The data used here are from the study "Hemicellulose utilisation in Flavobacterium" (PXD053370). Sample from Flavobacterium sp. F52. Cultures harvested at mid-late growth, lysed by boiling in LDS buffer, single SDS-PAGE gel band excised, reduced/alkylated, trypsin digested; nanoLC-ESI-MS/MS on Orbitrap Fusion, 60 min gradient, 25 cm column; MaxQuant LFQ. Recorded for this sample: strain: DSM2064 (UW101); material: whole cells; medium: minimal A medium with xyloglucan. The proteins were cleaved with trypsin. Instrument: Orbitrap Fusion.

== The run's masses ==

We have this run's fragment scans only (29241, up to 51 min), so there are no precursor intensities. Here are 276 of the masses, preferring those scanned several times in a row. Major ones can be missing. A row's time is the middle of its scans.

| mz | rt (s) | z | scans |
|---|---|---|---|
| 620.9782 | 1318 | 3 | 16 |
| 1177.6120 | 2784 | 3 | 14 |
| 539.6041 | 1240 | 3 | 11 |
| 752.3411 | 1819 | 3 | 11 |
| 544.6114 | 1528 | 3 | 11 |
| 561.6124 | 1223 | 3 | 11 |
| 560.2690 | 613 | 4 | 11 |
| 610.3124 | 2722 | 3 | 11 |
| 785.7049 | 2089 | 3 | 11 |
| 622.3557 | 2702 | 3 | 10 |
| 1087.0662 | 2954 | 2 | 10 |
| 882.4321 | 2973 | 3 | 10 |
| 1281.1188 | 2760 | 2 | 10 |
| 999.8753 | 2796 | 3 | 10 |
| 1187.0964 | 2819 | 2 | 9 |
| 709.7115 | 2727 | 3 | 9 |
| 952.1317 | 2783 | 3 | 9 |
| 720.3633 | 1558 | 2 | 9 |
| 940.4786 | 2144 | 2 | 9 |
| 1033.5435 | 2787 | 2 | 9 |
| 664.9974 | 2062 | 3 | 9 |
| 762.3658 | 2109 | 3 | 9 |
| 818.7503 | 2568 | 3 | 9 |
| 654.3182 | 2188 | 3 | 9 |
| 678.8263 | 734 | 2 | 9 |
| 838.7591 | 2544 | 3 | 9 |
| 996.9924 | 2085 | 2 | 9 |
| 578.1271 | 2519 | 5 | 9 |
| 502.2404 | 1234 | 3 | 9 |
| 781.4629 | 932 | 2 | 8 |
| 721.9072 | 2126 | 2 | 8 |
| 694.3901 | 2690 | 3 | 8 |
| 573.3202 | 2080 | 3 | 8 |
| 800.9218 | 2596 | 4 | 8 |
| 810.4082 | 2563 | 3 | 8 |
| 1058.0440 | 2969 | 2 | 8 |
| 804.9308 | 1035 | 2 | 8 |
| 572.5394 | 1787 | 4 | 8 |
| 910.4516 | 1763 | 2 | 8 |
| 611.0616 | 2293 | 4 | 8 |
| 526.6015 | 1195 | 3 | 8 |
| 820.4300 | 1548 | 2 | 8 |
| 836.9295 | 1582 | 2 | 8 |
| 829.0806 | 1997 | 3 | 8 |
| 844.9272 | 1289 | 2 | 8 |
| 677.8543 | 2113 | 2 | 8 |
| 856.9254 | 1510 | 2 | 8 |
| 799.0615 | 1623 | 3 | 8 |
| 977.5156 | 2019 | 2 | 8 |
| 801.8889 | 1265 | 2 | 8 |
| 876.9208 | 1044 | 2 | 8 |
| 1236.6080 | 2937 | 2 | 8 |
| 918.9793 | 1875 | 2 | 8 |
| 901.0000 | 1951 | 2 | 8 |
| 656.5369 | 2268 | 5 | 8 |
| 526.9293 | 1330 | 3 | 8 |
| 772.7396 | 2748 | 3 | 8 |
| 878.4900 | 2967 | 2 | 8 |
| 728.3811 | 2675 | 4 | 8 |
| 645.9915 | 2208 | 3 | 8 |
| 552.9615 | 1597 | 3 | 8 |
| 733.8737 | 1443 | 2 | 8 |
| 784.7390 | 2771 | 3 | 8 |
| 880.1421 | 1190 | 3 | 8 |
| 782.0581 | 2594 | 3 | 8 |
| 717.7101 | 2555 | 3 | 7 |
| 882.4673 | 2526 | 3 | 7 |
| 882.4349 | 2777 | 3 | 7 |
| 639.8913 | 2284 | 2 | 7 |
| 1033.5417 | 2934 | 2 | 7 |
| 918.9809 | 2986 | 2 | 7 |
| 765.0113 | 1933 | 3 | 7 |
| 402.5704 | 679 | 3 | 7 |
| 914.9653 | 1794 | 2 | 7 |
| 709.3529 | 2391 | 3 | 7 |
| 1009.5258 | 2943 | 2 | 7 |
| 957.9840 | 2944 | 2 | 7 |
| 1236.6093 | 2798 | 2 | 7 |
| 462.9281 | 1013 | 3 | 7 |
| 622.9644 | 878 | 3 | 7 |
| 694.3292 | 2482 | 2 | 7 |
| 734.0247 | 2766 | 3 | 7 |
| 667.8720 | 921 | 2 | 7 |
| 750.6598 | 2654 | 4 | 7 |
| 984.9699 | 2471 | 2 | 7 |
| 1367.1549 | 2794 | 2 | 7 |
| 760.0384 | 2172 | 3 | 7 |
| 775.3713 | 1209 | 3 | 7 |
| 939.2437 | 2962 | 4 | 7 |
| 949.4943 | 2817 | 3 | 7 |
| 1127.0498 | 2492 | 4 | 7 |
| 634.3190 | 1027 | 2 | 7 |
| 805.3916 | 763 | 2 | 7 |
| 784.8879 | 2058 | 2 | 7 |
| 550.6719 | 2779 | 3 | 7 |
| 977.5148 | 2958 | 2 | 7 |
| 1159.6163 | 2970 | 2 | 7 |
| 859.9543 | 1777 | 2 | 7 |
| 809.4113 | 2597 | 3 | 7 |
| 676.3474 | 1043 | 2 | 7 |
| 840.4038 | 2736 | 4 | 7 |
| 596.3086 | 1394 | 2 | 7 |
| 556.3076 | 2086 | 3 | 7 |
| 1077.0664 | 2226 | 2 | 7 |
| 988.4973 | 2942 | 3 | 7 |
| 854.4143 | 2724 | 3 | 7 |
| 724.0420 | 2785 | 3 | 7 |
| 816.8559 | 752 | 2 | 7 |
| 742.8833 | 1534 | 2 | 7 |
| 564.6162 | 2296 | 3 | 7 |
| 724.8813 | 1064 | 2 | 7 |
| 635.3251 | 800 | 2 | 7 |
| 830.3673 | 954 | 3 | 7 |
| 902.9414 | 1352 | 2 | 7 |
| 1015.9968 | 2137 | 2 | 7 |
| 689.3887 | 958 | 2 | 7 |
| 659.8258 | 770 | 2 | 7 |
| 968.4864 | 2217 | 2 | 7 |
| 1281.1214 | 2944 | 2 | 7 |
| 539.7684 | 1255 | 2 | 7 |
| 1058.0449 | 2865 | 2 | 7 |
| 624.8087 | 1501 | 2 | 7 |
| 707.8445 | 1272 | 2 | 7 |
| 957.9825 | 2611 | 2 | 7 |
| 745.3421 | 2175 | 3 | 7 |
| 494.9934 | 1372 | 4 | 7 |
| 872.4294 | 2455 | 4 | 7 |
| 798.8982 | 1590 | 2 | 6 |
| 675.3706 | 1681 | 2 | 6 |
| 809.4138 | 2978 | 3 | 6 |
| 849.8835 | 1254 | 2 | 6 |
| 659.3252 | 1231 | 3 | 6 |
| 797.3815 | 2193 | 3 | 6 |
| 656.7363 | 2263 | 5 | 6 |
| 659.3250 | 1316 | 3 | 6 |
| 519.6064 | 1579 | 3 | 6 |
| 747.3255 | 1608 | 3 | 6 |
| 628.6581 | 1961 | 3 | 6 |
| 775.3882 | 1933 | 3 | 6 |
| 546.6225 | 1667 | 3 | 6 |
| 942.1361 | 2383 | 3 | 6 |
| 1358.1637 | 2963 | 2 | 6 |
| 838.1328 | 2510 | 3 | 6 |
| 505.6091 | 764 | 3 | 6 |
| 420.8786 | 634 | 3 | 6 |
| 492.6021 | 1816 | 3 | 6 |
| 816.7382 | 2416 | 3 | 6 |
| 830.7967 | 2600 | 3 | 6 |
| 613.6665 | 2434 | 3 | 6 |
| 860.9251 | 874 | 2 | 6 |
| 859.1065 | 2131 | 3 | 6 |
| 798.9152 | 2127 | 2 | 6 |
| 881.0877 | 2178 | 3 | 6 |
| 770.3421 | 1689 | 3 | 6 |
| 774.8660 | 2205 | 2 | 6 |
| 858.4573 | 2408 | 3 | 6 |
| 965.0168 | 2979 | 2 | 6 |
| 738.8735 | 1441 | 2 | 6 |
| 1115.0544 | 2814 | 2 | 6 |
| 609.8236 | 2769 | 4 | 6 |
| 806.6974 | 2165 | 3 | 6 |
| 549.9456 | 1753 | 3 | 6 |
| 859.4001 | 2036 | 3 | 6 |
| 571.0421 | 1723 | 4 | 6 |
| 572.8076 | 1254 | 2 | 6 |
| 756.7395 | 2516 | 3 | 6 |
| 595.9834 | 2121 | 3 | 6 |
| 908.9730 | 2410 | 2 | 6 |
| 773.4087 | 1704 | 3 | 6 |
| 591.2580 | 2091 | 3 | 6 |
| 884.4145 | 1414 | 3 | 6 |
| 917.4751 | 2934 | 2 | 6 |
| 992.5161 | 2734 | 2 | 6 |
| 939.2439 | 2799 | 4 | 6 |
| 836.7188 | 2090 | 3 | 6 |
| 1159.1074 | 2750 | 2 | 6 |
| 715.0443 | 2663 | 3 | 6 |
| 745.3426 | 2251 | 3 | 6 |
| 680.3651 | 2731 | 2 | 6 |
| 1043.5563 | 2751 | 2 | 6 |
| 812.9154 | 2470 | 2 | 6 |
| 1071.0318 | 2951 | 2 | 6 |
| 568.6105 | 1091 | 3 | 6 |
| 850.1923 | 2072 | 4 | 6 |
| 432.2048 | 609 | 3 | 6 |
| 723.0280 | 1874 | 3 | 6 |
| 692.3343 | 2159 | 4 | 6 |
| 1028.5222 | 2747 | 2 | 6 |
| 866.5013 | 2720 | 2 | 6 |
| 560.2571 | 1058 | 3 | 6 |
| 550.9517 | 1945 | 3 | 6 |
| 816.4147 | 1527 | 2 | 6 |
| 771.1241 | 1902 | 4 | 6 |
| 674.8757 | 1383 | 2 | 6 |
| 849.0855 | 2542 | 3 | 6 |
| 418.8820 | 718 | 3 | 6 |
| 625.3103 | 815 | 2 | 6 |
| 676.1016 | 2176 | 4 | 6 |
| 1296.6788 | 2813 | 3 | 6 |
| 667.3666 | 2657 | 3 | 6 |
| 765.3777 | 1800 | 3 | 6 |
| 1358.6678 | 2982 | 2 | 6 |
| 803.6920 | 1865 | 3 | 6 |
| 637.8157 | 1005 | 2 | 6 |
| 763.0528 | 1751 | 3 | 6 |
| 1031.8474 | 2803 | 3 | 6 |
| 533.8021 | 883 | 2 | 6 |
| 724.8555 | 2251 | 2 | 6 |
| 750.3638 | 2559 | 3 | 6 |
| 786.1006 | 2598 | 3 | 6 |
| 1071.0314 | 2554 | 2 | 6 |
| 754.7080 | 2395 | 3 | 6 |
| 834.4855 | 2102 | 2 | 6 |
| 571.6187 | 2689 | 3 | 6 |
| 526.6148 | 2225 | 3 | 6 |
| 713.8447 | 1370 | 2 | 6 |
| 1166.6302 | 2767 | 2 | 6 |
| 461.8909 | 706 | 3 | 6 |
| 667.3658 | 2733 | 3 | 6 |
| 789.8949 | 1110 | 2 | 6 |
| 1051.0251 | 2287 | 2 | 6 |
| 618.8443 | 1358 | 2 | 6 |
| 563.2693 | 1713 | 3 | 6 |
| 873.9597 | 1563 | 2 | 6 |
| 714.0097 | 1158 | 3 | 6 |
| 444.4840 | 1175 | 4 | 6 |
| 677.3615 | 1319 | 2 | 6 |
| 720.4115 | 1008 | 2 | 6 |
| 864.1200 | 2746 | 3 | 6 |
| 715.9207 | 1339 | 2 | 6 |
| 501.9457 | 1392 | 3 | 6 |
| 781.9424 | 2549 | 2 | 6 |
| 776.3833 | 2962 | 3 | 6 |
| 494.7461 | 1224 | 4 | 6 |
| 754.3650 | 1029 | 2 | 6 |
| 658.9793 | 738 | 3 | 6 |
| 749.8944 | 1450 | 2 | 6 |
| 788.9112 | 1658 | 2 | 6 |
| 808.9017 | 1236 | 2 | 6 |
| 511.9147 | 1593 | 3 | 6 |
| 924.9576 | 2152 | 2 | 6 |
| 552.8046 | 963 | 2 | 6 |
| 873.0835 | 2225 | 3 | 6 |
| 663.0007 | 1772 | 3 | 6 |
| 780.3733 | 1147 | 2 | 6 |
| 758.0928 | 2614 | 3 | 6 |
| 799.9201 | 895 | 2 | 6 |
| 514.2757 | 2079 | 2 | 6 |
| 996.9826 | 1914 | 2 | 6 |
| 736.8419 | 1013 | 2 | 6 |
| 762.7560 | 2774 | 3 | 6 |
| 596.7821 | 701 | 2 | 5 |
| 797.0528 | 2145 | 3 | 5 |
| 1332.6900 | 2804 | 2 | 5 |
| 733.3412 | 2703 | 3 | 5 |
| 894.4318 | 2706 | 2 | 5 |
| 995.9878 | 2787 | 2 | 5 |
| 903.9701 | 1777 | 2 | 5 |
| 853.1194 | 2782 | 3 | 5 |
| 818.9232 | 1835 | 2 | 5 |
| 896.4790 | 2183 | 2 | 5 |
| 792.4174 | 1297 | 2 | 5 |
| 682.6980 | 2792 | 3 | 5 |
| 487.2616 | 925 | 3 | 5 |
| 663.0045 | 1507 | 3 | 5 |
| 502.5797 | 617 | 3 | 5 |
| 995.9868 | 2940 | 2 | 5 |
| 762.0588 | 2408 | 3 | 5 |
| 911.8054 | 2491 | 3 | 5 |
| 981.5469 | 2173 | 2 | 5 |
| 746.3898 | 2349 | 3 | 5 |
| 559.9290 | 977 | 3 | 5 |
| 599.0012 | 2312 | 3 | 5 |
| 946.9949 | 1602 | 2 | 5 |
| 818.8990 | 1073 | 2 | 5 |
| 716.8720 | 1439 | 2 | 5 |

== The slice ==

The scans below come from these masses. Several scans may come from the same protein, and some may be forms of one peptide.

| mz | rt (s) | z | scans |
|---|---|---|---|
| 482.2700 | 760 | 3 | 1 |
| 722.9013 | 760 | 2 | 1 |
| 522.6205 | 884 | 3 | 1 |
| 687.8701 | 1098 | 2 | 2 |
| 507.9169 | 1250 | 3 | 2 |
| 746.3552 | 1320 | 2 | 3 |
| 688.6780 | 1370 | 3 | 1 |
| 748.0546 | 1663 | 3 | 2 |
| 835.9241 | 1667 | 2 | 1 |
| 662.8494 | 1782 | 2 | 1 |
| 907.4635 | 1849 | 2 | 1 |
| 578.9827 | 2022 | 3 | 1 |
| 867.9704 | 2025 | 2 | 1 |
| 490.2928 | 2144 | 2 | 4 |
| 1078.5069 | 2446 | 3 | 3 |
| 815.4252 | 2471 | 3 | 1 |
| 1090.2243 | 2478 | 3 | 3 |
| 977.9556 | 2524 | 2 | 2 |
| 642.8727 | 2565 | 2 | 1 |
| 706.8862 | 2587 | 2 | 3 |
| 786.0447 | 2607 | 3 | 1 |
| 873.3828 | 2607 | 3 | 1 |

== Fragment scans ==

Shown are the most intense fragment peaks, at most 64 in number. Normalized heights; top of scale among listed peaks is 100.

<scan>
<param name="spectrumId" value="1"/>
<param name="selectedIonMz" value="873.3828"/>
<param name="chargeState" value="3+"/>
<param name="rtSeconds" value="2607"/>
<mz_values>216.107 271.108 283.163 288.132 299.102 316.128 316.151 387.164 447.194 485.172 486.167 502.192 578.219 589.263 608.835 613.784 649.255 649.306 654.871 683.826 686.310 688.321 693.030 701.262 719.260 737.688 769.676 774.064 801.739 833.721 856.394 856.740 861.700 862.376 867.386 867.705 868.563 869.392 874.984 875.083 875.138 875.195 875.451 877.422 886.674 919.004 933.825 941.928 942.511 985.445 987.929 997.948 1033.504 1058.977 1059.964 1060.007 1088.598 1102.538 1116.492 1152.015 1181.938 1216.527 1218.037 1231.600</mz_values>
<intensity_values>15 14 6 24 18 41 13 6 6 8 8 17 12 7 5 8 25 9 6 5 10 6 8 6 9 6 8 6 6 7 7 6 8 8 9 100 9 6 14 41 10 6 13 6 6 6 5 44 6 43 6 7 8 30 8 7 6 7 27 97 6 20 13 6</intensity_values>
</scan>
Fragment matches:
a2 288.13
b2 316.13
int. VDT 316.15
b3 387.16
b4 502.19
y10^2 613.78
b5 649.26
y11^2 649.31
p-H2O^3 867.39
p-NH3^3 867.71
y16^2 941.93
y17^2 985.45
y18^2 1058.98
y19^2 1116.49
y20^2 1152.02
y21^2 1216.53
Plausible peptides:
* WEADFSPIDEMAHTFVDTEYSK [likely]
* WEADFSPIDEMGHTFVDTEYTK [unlikely]
The fragments do not clearly separate these candidates.

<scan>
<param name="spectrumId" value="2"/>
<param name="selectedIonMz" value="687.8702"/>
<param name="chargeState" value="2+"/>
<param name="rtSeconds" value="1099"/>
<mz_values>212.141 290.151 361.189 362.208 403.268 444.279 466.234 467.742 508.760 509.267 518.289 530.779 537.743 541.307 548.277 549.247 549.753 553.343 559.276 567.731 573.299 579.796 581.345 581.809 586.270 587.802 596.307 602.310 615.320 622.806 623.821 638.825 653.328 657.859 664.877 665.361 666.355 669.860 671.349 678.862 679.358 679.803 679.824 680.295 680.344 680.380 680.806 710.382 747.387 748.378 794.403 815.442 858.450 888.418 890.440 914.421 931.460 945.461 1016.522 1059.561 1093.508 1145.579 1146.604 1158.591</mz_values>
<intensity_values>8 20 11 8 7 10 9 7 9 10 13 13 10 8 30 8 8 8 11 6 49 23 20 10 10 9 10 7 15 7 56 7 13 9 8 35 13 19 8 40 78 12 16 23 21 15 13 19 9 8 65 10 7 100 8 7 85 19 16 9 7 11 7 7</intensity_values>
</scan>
Fragment matches:
b2-H2O 212.14
b4 444.28
y7^2 466.23
y4 518.29
a5 553.34
y9^2 573.30
b5 581.35
y10^2 623.82
y5 665.36
p-H2O^2 678.86
p-NH3^2 679.36
b6 710.38
y6 794.40
y7-NH3 914.42
y7 931.46
y9 1145.58
Plausible peptides:
* KTTIHEFEITR [confident]

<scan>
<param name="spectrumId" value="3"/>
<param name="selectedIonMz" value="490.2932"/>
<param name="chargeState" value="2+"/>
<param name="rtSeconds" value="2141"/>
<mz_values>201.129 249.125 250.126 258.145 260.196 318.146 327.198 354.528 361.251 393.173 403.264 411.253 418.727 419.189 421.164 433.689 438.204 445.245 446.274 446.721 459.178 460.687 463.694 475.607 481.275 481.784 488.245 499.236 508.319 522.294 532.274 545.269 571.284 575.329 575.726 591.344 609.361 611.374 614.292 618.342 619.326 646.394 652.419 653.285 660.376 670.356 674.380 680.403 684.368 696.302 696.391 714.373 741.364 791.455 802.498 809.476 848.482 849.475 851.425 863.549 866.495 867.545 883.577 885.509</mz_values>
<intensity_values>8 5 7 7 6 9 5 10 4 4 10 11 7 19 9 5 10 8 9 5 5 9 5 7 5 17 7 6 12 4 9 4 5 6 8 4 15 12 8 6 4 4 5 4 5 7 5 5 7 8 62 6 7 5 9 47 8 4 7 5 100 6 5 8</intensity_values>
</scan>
Fragment matches:
int. TF 249.13
int. GLS 258.15
y2 260.20
p-NH3^2 481.78
y4 508.32
y5-H2O 591.34
y5 609.36
y6 696.39
y7 809.48
y8-H2O 848.48
y8-NH3 849.48
y8 866.50
Plausible peptides:
* LGLSTFTLK [confident]

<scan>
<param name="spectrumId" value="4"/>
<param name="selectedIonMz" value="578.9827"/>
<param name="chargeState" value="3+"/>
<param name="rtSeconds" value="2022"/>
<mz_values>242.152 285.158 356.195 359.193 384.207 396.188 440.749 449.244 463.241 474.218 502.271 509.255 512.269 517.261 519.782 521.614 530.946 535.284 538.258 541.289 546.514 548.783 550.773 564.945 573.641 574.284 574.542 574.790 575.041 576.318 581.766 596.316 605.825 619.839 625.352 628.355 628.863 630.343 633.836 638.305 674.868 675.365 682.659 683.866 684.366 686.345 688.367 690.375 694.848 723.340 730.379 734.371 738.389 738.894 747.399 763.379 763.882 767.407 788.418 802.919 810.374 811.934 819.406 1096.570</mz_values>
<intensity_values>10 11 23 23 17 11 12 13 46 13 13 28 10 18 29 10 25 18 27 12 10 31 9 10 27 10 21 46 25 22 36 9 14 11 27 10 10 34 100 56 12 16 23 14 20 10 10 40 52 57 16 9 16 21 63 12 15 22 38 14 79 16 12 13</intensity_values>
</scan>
Fragment matches:
b2 242.15
int. NLG 285.16
b3 356.20
y3 359.19
y7^2 384.21
y8^2 440.75
y5 517.26
y15^3 541.29
y10^2 548.78
y11-H2O^2 596.32
y6 630.34
y12^2 633.84
y13^2 690.38
y14-H2O^2 738.39
y14-NH3^2 738.89
y14^2 747.40
y7 767.41
y15-NH3^2 802.92
y10 1096.57
Plausible peptides:
* LQNLGITDIHLGTPDK [confident]

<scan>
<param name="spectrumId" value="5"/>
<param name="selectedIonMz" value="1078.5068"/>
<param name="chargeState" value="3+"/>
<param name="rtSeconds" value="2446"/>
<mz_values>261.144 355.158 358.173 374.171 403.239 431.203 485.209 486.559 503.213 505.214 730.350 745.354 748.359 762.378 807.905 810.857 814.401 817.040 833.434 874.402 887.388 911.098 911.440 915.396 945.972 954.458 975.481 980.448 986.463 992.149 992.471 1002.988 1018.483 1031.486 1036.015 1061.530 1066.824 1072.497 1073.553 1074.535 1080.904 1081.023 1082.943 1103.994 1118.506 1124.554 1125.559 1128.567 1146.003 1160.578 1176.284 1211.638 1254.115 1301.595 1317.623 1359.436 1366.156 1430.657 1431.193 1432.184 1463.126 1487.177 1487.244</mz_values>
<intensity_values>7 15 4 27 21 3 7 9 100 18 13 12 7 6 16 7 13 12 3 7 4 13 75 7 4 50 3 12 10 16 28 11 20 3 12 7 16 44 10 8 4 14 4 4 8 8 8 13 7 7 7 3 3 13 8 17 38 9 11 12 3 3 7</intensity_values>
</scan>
Fragment matches:
b3 374.17
b4-H2O 485.21
b4 503.21
y14^2 807.91
b14^2 874.40
y8-NH3 911.44
b7 915.40
b16^2 980.45
p-H2O^3 1072.50
y19^2 1124.55
y22^2 1317.62
y23^2 1366.16
y24^2 1430.66
b25-NH3^2 1487.18
y25^2 1487.24
Plausible peptides:
* EMIEPEWANVQYEKPDFQAISYYSAPK [probable]

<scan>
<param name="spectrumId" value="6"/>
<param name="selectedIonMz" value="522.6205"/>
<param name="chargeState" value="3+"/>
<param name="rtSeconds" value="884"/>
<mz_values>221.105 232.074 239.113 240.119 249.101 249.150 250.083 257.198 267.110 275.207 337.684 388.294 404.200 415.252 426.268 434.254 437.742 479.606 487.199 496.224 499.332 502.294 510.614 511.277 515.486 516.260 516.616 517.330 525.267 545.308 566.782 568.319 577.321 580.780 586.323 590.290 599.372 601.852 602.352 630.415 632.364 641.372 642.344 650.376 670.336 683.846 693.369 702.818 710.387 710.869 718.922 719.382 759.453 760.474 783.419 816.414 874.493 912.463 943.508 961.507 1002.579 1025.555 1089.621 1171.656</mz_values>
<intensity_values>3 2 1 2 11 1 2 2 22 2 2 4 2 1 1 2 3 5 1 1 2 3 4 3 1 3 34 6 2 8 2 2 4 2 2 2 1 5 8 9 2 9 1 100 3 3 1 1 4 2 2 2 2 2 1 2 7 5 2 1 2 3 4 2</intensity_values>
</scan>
Fragment matches:
a2 239.11
b2-H2O 249.10
y2-H2O 257.20
b2 267.11
y2 275.21
b6-H2O^2 337.68
y3 388.29
b7^2 404.20
int. PLSK 426.27
y7^2 437.74
y12^3 479.61
int. DELE 487.20
y4-H2O 499.33
b9-H2O^2 516.26
p-H2O^3 516.62
y4 517.33
b9^2 525.27
y9^2 545.31
b10-H2O^2 580.78
y10^2 601.85
y5 630.42
y11-H2O^2 641.37
y11^2 650.38
int. PLSKDE 670.34
b12^2 710.39
y12^2 718.92
y6 759.45
y7 874.49
y8 1002.58
y9 1089.62
Plausible peptides:
* EHPLSKDELEIKK [confident]

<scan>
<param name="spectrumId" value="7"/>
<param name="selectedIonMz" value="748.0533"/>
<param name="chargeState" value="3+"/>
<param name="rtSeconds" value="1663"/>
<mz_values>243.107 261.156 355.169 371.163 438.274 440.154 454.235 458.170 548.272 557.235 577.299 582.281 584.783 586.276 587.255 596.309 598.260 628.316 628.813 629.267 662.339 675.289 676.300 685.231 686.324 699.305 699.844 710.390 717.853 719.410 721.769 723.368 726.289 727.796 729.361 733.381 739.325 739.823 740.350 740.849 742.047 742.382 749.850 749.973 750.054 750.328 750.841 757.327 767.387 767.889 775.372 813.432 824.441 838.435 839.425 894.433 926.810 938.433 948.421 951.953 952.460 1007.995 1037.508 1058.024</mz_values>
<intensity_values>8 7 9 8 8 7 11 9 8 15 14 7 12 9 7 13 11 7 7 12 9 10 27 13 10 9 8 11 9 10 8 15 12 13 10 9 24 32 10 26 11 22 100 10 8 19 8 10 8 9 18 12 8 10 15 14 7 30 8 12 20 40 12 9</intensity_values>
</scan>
Fragment matches:
b4-NH3 438.27
y4 454.24
y6 596.31
p-H2O^3 742.05
p-NH3^3 742.38
b13^2 767.39
b13^2 iso1 767.89
y8 838.44
y16^2 894.43
y18^2 1008.00
Plausible peptides:
* KVINYITEEGKEEIAASYGK [probable]

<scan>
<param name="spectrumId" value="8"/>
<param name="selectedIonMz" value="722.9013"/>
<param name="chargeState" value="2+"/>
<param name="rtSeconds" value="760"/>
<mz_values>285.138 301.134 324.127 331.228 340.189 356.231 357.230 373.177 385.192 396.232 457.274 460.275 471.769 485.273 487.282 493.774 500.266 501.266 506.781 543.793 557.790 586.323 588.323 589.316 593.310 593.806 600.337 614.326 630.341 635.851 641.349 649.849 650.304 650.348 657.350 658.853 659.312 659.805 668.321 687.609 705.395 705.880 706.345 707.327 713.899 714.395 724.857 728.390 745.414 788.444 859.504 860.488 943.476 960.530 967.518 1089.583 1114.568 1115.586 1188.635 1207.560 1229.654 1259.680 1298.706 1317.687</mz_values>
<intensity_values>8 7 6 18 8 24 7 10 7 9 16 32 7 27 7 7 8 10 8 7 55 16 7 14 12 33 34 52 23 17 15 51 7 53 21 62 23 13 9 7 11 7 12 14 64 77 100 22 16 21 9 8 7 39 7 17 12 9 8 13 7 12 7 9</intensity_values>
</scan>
Fragment matches:
y3 331.23
b4 356.23
a5 457.27
y4 460.28
y9-H2O^2 471.77
b5 485.27
int. KEEI 500.27
b11^2 557.79
b6 586.32
y5 589.32
b12^2 614.33
y12^2 630.34
b13-NH3^2 641.35
b13^2 649.85
y13-NH3^2 650.35
b7 657.35
y13^2 658.85
p-H2O^2 713.90
p-NH3^2 714.40
b8 728.39
y7 788.44
y8 859.50
y9 960.53
b10-H2O 967.52
y10 1089.58
b11 1114.57
y11 1188.64
y12 1259.68
b13 1298.71
Plausible peptides:
* KGAVETAAKEEIAK [confident]

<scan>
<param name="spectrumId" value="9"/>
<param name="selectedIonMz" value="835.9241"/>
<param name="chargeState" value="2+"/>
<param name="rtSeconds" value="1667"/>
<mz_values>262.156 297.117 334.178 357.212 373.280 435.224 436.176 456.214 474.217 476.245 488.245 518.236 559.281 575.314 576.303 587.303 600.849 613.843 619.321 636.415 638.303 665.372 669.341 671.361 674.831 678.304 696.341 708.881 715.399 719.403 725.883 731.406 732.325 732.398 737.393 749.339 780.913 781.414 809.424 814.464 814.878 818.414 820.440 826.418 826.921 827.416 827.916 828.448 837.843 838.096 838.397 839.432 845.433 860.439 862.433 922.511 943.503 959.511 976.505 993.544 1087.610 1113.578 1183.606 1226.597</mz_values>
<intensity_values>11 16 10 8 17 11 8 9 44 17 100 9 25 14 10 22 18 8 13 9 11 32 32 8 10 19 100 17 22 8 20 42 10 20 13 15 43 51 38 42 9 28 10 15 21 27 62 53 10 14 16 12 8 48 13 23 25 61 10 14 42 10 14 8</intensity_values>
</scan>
Fragment matches:
b3 334.18
b4 435.22
y4 488.25
y5 559.28
y12^2 669.34
b6 678.30
y6 696.34
y13^2 725.88
b7-NH3 732.33
b7 749.34
y7 809.42
p-H2O^2 826.92
p-NH3^2 827.42
b8 862.43
y8 922.51
y9-NH3 976.51
y9 993.54
b11 1183.61
Plausible peptides:
* GYLTNEAILHAPESR [confident]

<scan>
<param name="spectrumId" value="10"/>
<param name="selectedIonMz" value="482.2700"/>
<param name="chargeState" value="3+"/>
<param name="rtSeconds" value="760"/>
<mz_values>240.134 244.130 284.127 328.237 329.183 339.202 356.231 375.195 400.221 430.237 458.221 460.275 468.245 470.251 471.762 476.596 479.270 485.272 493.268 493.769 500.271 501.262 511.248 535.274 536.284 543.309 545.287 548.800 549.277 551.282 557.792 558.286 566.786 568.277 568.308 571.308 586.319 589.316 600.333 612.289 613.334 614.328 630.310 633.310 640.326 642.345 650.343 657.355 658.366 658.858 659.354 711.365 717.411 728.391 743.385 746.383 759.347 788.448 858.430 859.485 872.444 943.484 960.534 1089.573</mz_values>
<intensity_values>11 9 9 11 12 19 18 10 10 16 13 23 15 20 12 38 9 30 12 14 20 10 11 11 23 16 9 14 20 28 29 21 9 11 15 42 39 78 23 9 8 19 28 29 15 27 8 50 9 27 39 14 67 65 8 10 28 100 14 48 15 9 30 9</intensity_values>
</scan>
Same neutral mass as scan 8, in a different charge state and at about the same time. Shared peaks include that scan's b12^2, y4, y5, y7, y8, y9, y10 and y13^2.
Fragment matches:
b3-NH3 240.13
int. TAA 244.13
b7^2 329.18
b4-NH3 339.20
b4 356.23
int. AKEE 458.22
y4 460.28
b5-NH3 468.25
y9-H2O^2 471.76
p-NH3^3 476.60
b5 485.27
b10^2 493.27
b10^2 iso1 493.77
int. KEEI 500.27
y10-H2O^2 536.28
y10^2 545.29
b11-NH3^2 549.28
b11^2 557.79
b6-H2O 568.31
y5-H2O 571.31
b6 586.32
y5 589.32
b12^2 614.33
b7-NH3 640.33
y13-NH3^2 650.34
b7 657.36
y13^2 658.86
y13^2 iso1 659.35
b8-NH3 711.37
y6 717.41
b8 728.39
y7 788.45
y8 859.49
y9 960.53
y10 1089.57
Plausible peptides:
* KGAVETAAKEEIAK [confident]

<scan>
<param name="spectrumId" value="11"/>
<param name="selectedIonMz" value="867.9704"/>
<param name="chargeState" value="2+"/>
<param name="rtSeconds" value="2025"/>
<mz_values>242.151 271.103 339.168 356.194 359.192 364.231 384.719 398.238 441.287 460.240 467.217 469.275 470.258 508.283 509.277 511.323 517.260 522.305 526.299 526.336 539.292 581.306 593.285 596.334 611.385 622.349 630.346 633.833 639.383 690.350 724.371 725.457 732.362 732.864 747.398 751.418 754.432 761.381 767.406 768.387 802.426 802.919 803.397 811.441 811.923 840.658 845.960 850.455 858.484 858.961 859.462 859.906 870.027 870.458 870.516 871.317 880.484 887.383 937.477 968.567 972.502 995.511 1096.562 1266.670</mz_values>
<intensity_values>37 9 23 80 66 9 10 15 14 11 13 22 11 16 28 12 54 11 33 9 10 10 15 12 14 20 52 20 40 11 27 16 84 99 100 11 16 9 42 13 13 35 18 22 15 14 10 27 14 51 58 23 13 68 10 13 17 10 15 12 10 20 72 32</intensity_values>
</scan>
Same neutral mass as scan 4, in a different charge state and at about the same time. Recurring here: that scan's b3, y3, y5, y6, y7, y10, y12^2 and y14^2.
Fragment matches:
b2 242.15
b3-NH3 339.17
b3 356.19
y3 359.19
int. NLGI 398.24
y4 460.24
b4 469.28
b5-H2O 508.28
b5-NH3 509.28
y5 517.26
b5 526.30
a6 611.39
b6-NH3 622.35
y6 630.35
y12^2 633.83
b6 639.38
y14^2 747.40
y7 767.41
y15-H2O^2 802.43
y15-NH3^2 802.92
y15^2 811.44
p-H2O^2 858.96
p-NH3^2 859.46
y8 880.48
y9 995.51
y10 1096.56
y12 1266.67
Plausible peptides:
* LQNLGITDIHLGTPDK [confident]

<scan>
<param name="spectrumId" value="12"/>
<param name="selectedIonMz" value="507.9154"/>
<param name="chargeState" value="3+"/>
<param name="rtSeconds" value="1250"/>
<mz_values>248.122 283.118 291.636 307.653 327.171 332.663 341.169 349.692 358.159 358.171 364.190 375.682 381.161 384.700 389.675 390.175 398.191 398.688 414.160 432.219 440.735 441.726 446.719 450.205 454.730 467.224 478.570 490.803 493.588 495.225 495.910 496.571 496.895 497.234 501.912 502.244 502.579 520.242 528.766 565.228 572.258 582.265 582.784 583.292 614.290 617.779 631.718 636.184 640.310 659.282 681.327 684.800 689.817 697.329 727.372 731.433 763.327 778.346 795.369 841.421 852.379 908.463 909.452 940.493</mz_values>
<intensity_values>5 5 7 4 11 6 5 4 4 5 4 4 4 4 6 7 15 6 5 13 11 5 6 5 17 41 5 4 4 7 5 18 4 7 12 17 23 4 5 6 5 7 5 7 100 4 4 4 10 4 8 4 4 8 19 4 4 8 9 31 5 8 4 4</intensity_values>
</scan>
Fragment matches:
b4^2 248.12
b5-NH3^2 283.12
b5^2 291.64
y4^2 307.65
b6^2 341.17
b3 358.17
y5^2 364.19
b7-NH3^2 389.68
b7^2 398.19
y3-NH3 450.21
b8^2 454.73
y3 467.22
b4 495.23
p-H2O^3 501.91
p-NH3^3 502.24
p-NH3^3 iso1 502.58
b5-NH3 565.23
b5 582.27
y9^2 582.78
y4 614.29
b6 681.33
y11^2 697.33
y5 727.37
b7-NH3 778.35
b7 795.37
y6 841.42
b8 908.46
y7 940.49
Plausible peptides:
* KDNHSVNLFYER [probable]

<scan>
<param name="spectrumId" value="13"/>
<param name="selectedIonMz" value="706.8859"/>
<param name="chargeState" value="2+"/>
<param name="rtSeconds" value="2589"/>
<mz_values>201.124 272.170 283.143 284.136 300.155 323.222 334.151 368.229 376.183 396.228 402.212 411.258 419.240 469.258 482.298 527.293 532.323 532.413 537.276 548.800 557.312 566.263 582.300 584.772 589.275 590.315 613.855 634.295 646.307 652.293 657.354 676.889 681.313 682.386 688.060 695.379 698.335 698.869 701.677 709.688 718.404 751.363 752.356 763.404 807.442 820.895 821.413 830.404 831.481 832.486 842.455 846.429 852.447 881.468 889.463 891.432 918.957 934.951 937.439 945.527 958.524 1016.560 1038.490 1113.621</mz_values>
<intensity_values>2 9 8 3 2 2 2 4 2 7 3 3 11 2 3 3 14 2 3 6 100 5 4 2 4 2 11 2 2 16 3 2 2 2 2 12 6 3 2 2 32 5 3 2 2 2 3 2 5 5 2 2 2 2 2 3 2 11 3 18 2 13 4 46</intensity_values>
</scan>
Fragment matches:
y2 272.17
b3 300.16
y3-NH3 402.21
y3 419.24
int. NLWL 527.29
y4 532.32
y9-NH3^2 548.80
y9^2 557.31
int. PANLW 582.30
y10^2 613.86
b7 695.38
y5 718.40
y6 831.48
y6 iso1 832.49
y7 945.53
y8 1016.56
y9 1113.62
Plausible peptides:
* GEIPANLWLFPR [probable]
* GEIPANLWIFPR [unlikely]
The sequence fits with Ile and with Leu.

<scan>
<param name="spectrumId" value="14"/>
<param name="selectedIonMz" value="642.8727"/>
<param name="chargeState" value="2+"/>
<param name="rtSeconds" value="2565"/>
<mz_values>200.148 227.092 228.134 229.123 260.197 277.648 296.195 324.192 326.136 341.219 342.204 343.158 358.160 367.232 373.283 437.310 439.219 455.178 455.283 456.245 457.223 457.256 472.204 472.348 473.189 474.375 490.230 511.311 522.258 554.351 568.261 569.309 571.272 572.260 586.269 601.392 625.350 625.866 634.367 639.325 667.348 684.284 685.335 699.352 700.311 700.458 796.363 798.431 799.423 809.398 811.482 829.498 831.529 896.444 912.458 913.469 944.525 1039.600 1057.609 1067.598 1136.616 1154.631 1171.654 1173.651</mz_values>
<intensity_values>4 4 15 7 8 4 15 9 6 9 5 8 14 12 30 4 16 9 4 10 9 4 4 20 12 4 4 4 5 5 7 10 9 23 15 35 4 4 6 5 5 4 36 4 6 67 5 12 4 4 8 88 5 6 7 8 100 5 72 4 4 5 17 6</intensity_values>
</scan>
Fragment matches:
b2 228.13
y2 260.20
b3-NH3 324.19
b3 341.22
int. EVL 342.20
int. NLD 343.16
int. LDE 358.16
y3 373.28
b4-NH3 439.22
int. EVLL 455.28
b4 456.25
int. NLDE 472.20
y4 472.35
int. DEVE 473.19
b5-NH3 568.26
y5 601.39
p-NH3^2 634.37
y6 700.46
b7-NH3 796.36
y7-H2O 811.48
y7 829.50
b8 912.46
y8 944.53
y9-H2O 1039.60
y9 1057.61
y10-NH3 1154.63
y10 1171.65
Plausible peptides:
* LNLDEVEVLLK [confident]

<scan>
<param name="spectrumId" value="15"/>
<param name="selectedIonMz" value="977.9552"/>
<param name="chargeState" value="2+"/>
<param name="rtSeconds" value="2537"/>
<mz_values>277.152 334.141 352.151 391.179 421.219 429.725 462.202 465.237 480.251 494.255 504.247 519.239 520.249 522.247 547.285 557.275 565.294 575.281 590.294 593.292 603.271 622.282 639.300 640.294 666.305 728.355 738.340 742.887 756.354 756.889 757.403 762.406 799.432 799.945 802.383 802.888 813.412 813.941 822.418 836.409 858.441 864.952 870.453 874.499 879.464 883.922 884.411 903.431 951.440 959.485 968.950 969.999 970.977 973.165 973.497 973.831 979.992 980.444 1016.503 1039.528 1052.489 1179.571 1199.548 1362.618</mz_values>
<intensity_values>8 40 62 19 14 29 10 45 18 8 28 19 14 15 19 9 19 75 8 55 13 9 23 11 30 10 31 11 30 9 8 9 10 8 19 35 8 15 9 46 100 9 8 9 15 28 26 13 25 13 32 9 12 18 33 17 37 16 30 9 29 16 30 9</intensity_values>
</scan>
Fragment matches:
int. YL 277.15
b3-H2O 334.14
b3 352.15
y3 391.18
b4 465.24
b5-H2O 504.25
y4 519.24
b5 522.25
a6 565.29
b6-H2O 575.28
b6 593.29
y5 666.31
a7 728.36
b7-H2O 738.34
b7 756.35
y14^2 802.38
y14^2 iso1 802.89
y7 836.41
y15^2 883.92
b8 903.43
y8 951.44
p-H2O^2 968.95
y9 1052.49
y10 1199.55
y11 1362.62
Plausible peptides:
* TSYLGAYFTN(+0.98)GLFQDEK [confident]

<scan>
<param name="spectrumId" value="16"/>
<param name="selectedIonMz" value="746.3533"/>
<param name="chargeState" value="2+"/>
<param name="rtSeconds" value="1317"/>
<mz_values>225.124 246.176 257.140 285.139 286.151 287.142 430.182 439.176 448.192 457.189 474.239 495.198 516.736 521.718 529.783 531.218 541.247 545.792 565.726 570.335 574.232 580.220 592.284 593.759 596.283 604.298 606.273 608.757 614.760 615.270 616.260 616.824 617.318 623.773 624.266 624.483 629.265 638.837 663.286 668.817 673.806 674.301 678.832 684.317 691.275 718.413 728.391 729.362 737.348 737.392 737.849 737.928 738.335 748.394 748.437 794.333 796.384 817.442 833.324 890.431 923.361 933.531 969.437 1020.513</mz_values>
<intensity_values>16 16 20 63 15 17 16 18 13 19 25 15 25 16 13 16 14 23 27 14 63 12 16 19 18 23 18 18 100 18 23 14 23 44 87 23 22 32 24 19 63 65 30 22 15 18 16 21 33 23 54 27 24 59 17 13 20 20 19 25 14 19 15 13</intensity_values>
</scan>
Fragment matches:
y2 246.18
a2 257.14
b2 285.14
b3-H2O 430.18
b3 448.19
b8-H2O^2 521.72
b9-NH3^2 565.73
b9^2 574.23
y10^2 604.30
b10-H2O^2 614.76
b10^2 623.77
a5 663.29
y11-H2O^2 668.82
b5 691.28
p-H2O^2 737.35
p-NH3^2 737.85
b7 923.36
Plausible peptides:
* HFYDQMTHSVVK [probable]

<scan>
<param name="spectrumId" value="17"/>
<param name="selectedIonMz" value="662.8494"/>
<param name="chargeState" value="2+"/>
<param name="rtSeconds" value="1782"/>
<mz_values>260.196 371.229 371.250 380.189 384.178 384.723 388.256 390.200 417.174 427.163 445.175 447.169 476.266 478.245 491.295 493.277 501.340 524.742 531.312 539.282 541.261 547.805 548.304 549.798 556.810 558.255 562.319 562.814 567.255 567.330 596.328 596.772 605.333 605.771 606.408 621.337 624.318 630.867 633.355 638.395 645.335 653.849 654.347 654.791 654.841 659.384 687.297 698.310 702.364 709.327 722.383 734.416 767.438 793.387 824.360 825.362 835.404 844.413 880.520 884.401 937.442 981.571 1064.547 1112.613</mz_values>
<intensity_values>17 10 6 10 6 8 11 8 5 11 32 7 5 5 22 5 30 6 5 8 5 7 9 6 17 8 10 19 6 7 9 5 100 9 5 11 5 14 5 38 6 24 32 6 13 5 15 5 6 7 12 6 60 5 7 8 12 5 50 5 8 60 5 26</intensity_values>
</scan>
Fragment matches:
y2 260.20
y3-NH3 371.23
y3 388.26
b4-H2O 427.16
b4 445.18
y8^2 491.30
int. LEHL 493.28
y4 501.34
b9-NH3^2 524.74
y9-H2O^2 547.81
y9-NH3^2 548.30
y9^2 556.81
b5 558.26
y10-H2O^2 596.33
y10^2 605.33
y5 638.40
p-H2O^2 653.85
p-H2O^2 iso1 654.35
b6 687.30
y6 767.44
b7 824.36
y7 880.52
b8 937.44
y8 981.57
y9 1112.61
Plausible peptides:
* DPMTLEHLQIK [confident]

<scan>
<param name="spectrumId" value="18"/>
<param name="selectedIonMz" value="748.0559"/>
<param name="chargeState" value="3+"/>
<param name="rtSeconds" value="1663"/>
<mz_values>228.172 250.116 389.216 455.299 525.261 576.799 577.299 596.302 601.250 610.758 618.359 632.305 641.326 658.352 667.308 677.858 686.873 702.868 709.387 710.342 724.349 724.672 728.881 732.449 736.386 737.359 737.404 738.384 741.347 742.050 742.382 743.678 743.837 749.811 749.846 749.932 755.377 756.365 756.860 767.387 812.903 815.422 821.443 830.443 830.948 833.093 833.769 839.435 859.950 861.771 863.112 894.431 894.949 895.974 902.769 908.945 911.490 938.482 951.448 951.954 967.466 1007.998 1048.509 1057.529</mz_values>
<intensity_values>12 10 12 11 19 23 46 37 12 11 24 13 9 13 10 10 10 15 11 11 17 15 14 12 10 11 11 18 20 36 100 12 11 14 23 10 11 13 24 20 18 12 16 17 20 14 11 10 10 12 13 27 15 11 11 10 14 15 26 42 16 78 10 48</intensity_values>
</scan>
Same precursor as scan 7 and at about the same time. Shared peaks include scan 7's b13^2, y6, y16^2 and y18^2.
Fragment matches:
b2 228.17
b4 455.30
y5 525.26
y11^2 576.80
y6 596.30
b5 618.36
y12-H2O^2 632.31
y12^2 641.33
b12^2 702.87
y7 709.39
p-H2O^3 742.05
p-NH3^3 742.38
y14^2 756.37
y14^2 iso1 756.86
b13^2 767.39
y15^2 812.90
b14-NH3^2 815.42
y16^2 894.43
b17^2 938.48
y17^2 951.45
y17^2 iso1 951.95
y9 967.47
y18^2 1008.00
y19^2 1057.53
Plausible peptides:
* KVINYITEEGKEEIAASYGK [confident]

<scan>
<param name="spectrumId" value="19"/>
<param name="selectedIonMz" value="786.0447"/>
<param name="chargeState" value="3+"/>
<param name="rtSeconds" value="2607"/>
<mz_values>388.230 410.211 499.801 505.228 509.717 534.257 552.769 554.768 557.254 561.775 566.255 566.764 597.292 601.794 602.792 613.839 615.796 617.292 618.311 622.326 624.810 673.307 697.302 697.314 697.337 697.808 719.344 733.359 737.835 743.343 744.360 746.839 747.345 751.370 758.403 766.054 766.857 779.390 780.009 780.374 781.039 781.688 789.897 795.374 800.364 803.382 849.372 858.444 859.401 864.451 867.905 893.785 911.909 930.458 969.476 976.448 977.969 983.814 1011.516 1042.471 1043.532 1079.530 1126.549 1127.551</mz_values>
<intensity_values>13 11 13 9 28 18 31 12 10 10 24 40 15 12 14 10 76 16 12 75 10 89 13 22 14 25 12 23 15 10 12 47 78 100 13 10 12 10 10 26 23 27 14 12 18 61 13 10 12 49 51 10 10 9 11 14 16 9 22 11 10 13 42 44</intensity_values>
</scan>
Fragment matches:
y3 388.23
int. DFLE 505.23
b9^2 509.72
y9-H2O^2 554.77
b10-H2O^2 557.25
b10^2 566.26
b11^2 615.80
y5 622.33
b12^2 673.31
y6-H2O 733.36
b13-H2O^2 737.84
b13^2 746.84
b13^2 iso1 747.35
y6 751.37
p-NH3^3 780.37
b14^2 803.38
y7 864.45
b15^2 867.91
b17-NH3^2 976.45
y16^2 977.97
y8 1011.52
y9 1126.55
y9 iso1 1127.55
Plausible peptides:
* SDAKEKDDELVDFLESFNVR [probable]

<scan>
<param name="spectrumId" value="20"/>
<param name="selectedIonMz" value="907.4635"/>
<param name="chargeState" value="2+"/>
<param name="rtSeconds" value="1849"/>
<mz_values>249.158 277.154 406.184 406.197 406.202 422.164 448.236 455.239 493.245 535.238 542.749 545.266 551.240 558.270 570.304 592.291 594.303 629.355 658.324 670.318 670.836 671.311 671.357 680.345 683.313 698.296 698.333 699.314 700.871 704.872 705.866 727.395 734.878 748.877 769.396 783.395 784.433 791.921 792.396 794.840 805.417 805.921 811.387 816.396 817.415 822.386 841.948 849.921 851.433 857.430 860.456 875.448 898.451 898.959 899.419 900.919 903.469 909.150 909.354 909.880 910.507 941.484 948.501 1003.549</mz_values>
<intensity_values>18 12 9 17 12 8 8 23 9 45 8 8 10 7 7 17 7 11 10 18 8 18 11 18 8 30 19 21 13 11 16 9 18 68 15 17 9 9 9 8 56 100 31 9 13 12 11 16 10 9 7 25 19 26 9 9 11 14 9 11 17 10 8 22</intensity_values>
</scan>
Fragment matches:
a2 249.16
b2 277.15
b3 406.20
y3 455.24
b4 535.24
y4 592.29
int. PSVHHL 671.36
b11^2 680.35
b5 698.30
y11^2 704.87
b12^2 748.88
y12^2 769.40
a6 783.40
b13^2 805.42
b13^2 iso1 805.92
b6 811.39
y7-H2O 857.43
y7 875.45
p-H2O^2 898.45
p-NH3^2 898.96
y8 1003.55
Plausible peptides:
* IYEEYIKPSVHHLW [confident]

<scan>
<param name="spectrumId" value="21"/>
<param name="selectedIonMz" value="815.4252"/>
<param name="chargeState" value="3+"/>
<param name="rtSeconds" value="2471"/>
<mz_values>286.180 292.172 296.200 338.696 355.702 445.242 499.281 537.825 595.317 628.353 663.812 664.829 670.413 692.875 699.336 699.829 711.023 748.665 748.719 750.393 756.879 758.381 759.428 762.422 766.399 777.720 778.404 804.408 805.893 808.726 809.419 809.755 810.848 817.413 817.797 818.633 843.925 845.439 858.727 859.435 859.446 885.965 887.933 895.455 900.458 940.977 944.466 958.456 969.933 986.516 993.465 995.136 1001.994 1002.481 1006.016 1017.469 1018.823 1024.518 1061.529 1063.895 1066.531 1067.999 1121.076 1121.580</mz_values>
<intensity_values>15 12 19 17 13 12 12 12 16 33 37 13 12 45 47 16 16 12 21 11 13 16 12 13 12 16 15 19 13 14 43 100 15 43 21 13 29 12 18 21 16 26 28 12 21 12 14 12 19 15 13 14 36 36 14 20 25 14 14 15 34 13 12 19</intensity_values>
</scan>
Fragment matches: no assignments
Plausible peptides: no confident match

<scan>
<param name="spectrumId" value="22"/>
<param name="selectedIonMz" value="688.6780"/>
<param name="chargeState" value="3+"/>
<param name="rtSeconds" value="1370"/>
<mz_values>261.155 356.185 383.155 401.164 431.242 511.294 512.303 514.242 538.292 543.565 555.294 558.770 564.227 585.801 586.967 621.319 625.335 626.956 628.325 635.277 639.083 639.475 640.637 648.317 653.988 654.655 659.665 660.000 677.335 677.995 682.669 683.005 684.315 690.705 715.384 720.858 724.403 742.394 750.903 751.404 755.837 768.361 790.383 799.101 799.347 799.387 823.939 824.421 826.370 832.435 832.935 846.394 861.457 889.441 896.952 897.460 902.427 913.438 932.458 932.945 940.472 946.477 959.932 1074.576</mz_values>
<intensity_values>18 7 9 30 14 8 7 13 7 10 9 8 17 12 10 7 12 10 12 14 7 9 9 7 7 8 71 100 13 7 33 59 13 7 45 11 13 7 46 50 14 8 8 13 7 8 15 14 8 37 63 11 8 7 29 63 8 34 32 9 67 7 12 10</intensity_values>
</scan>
Fragment matches:
y2 261.16
b4-H2O 383.16
b4 401.16
y7^2 431.24
y4 511.29
b5 564.23
y5 625.34
y17^3 659.67
y17^3 iso1 660.00
p-H2O^3 682.67
p-NH3^3 683.01
y12^2 715.38
y6 724.40
y13-NH3^2 742.39
y13^2 750.90
y13^2 iso1 751.40
b14-H2O^2 768.36
y14^2 832.44
y14^2 iso1 832.94
y7 861.46
y15^2 896.95
b16^2 902.43
y16^2 940.47
y9 1074.58
Plausible peptides:
* SPSEYANQLNVHVNHLNK [confident]

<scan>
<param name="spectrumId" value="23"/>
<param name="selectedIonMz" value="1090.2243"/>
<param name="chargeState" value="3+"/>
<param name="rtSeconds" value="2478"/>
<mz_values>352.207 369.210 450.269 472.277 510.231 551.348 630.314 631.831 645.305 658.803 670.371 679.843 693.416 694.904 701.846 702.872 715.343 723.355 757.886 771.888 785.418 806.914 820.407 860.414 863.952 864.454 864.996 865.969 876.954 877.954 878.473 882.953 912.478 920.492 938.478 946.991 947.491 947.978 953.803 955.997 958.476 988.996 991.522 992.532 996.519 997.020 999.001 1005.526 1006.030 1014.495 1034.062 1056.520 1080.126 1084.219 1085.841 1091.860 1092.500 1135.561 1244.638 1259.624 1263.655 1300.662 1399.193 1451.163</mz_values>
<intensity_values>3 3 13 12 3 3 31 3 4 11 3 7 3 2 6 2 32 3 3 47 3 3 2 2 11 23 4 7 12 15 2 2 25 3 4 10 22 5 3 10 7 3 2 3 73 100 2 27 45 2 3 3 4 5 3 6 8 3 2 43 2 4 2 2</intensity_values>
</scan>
Fragment matches:
int. PLAS 369.21
y4 472.28
y11^2 630.31
b10^2 658.80
y6 670.37
y12^2 679.84
b11^2 715.34
y13^2 723.36
b12^2 771.89
y15-NH3^2 806.91
b13^2 820.41
y16^2 863.95
b14^2 876.95
b15^2 912.48
y17^2 920.49
b16-H2O^2 946.99
b16-NH3^2 947.49
b16^2 956.00
b7 958.48
b17-H2O^2 996.52
b17-NH3^2 997.02
b17^2 1005.53
b17^2 iso1 1006.03
y19^2 1034.06
p-H2O^3 1084.22
b19^2 1135.56
y11 1259.62
b24^2 1399.19
Plausible peptides:
* RPYQQWVDENLLPLASVPYTNNPTPVEK [probable]

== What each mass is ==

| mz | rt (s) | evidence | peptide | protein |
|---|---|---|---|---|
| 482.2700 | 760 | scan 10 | KGAVETAAKEEIAK | - |
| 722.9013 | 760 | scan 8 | KGAVETAAKEEIAK | - |
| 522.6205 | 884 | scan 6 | EHPLSKDELEIKK | - |
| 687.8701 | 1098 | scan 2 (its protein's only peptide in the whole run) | KTTIHEFEITR | truB (rests on one peptide) |
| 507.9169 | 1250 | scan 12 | KDNHSVNLFYER | - |
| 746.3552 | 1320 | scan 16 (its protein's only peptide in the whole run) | HFYDQMTHSVVK | LETM1-like protein (A0AAC9D0X3) (rests on one peptide) |
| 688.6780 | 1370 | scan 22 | SPSEYANQLNVHVNHLNK | Transcriptional regulator, AraC family (A0ABY0M3W7) |
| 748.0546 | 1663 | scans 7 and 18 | KVINYITEEGKEEIAASYGK | - |
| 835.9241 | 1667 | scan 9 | GYLTNEAILHAPESR | FAD dependent oxidoreductase (A0ABY0M011) |
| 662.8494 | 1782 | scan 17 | DPMTLEHLQIK | FAD dependent oxidoreductase (A0ABY0M011) |
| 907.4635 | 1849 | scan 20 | IYEEYIKPSVHHLW | - |
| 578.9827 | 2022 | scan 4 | LQNLGITDIHLGTPDK | - |
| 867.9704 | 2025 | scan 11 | LQNLGITDIHLGTPDK | - |
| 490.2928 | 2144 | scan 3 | LGLSTFTLK | - |
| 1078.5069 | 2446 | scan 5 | EMIEPEWANVQYEKPDFQAISYYSAPK | - |
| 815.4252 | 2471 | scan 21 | unassigned | - |
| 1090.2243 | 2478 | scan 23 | RPYQQWVDENLLPLASVPYTNNPTPVEK | - |
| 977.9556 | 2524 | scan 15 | TSYLGAYFTN(+0.98)GLFQDEK | - |
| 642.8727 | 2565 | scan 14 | LNLDEVEVLLK | - |
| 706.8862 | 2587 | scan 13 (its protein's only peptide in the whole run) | GEIPANLWLFPR | Choloylglycine hydrolase (A0A444VYL7) (rests on one peptide) |
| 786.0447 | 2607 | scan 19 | SDAKEKDDELVDFLESFNVR | - |
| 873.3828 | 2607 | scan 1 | WEADFSPIDEMAHTFVDTEYSK (uncertain) | - |

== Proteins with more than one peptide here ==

- Scans 9 and 17: 2 peptides of FAD dependent oxidoreductase (SAMN02927916_3681, A0ABY0M011, Flavobacterium anhuiense). These scans cover residues 451-465 and 475-485 of its 519 residues.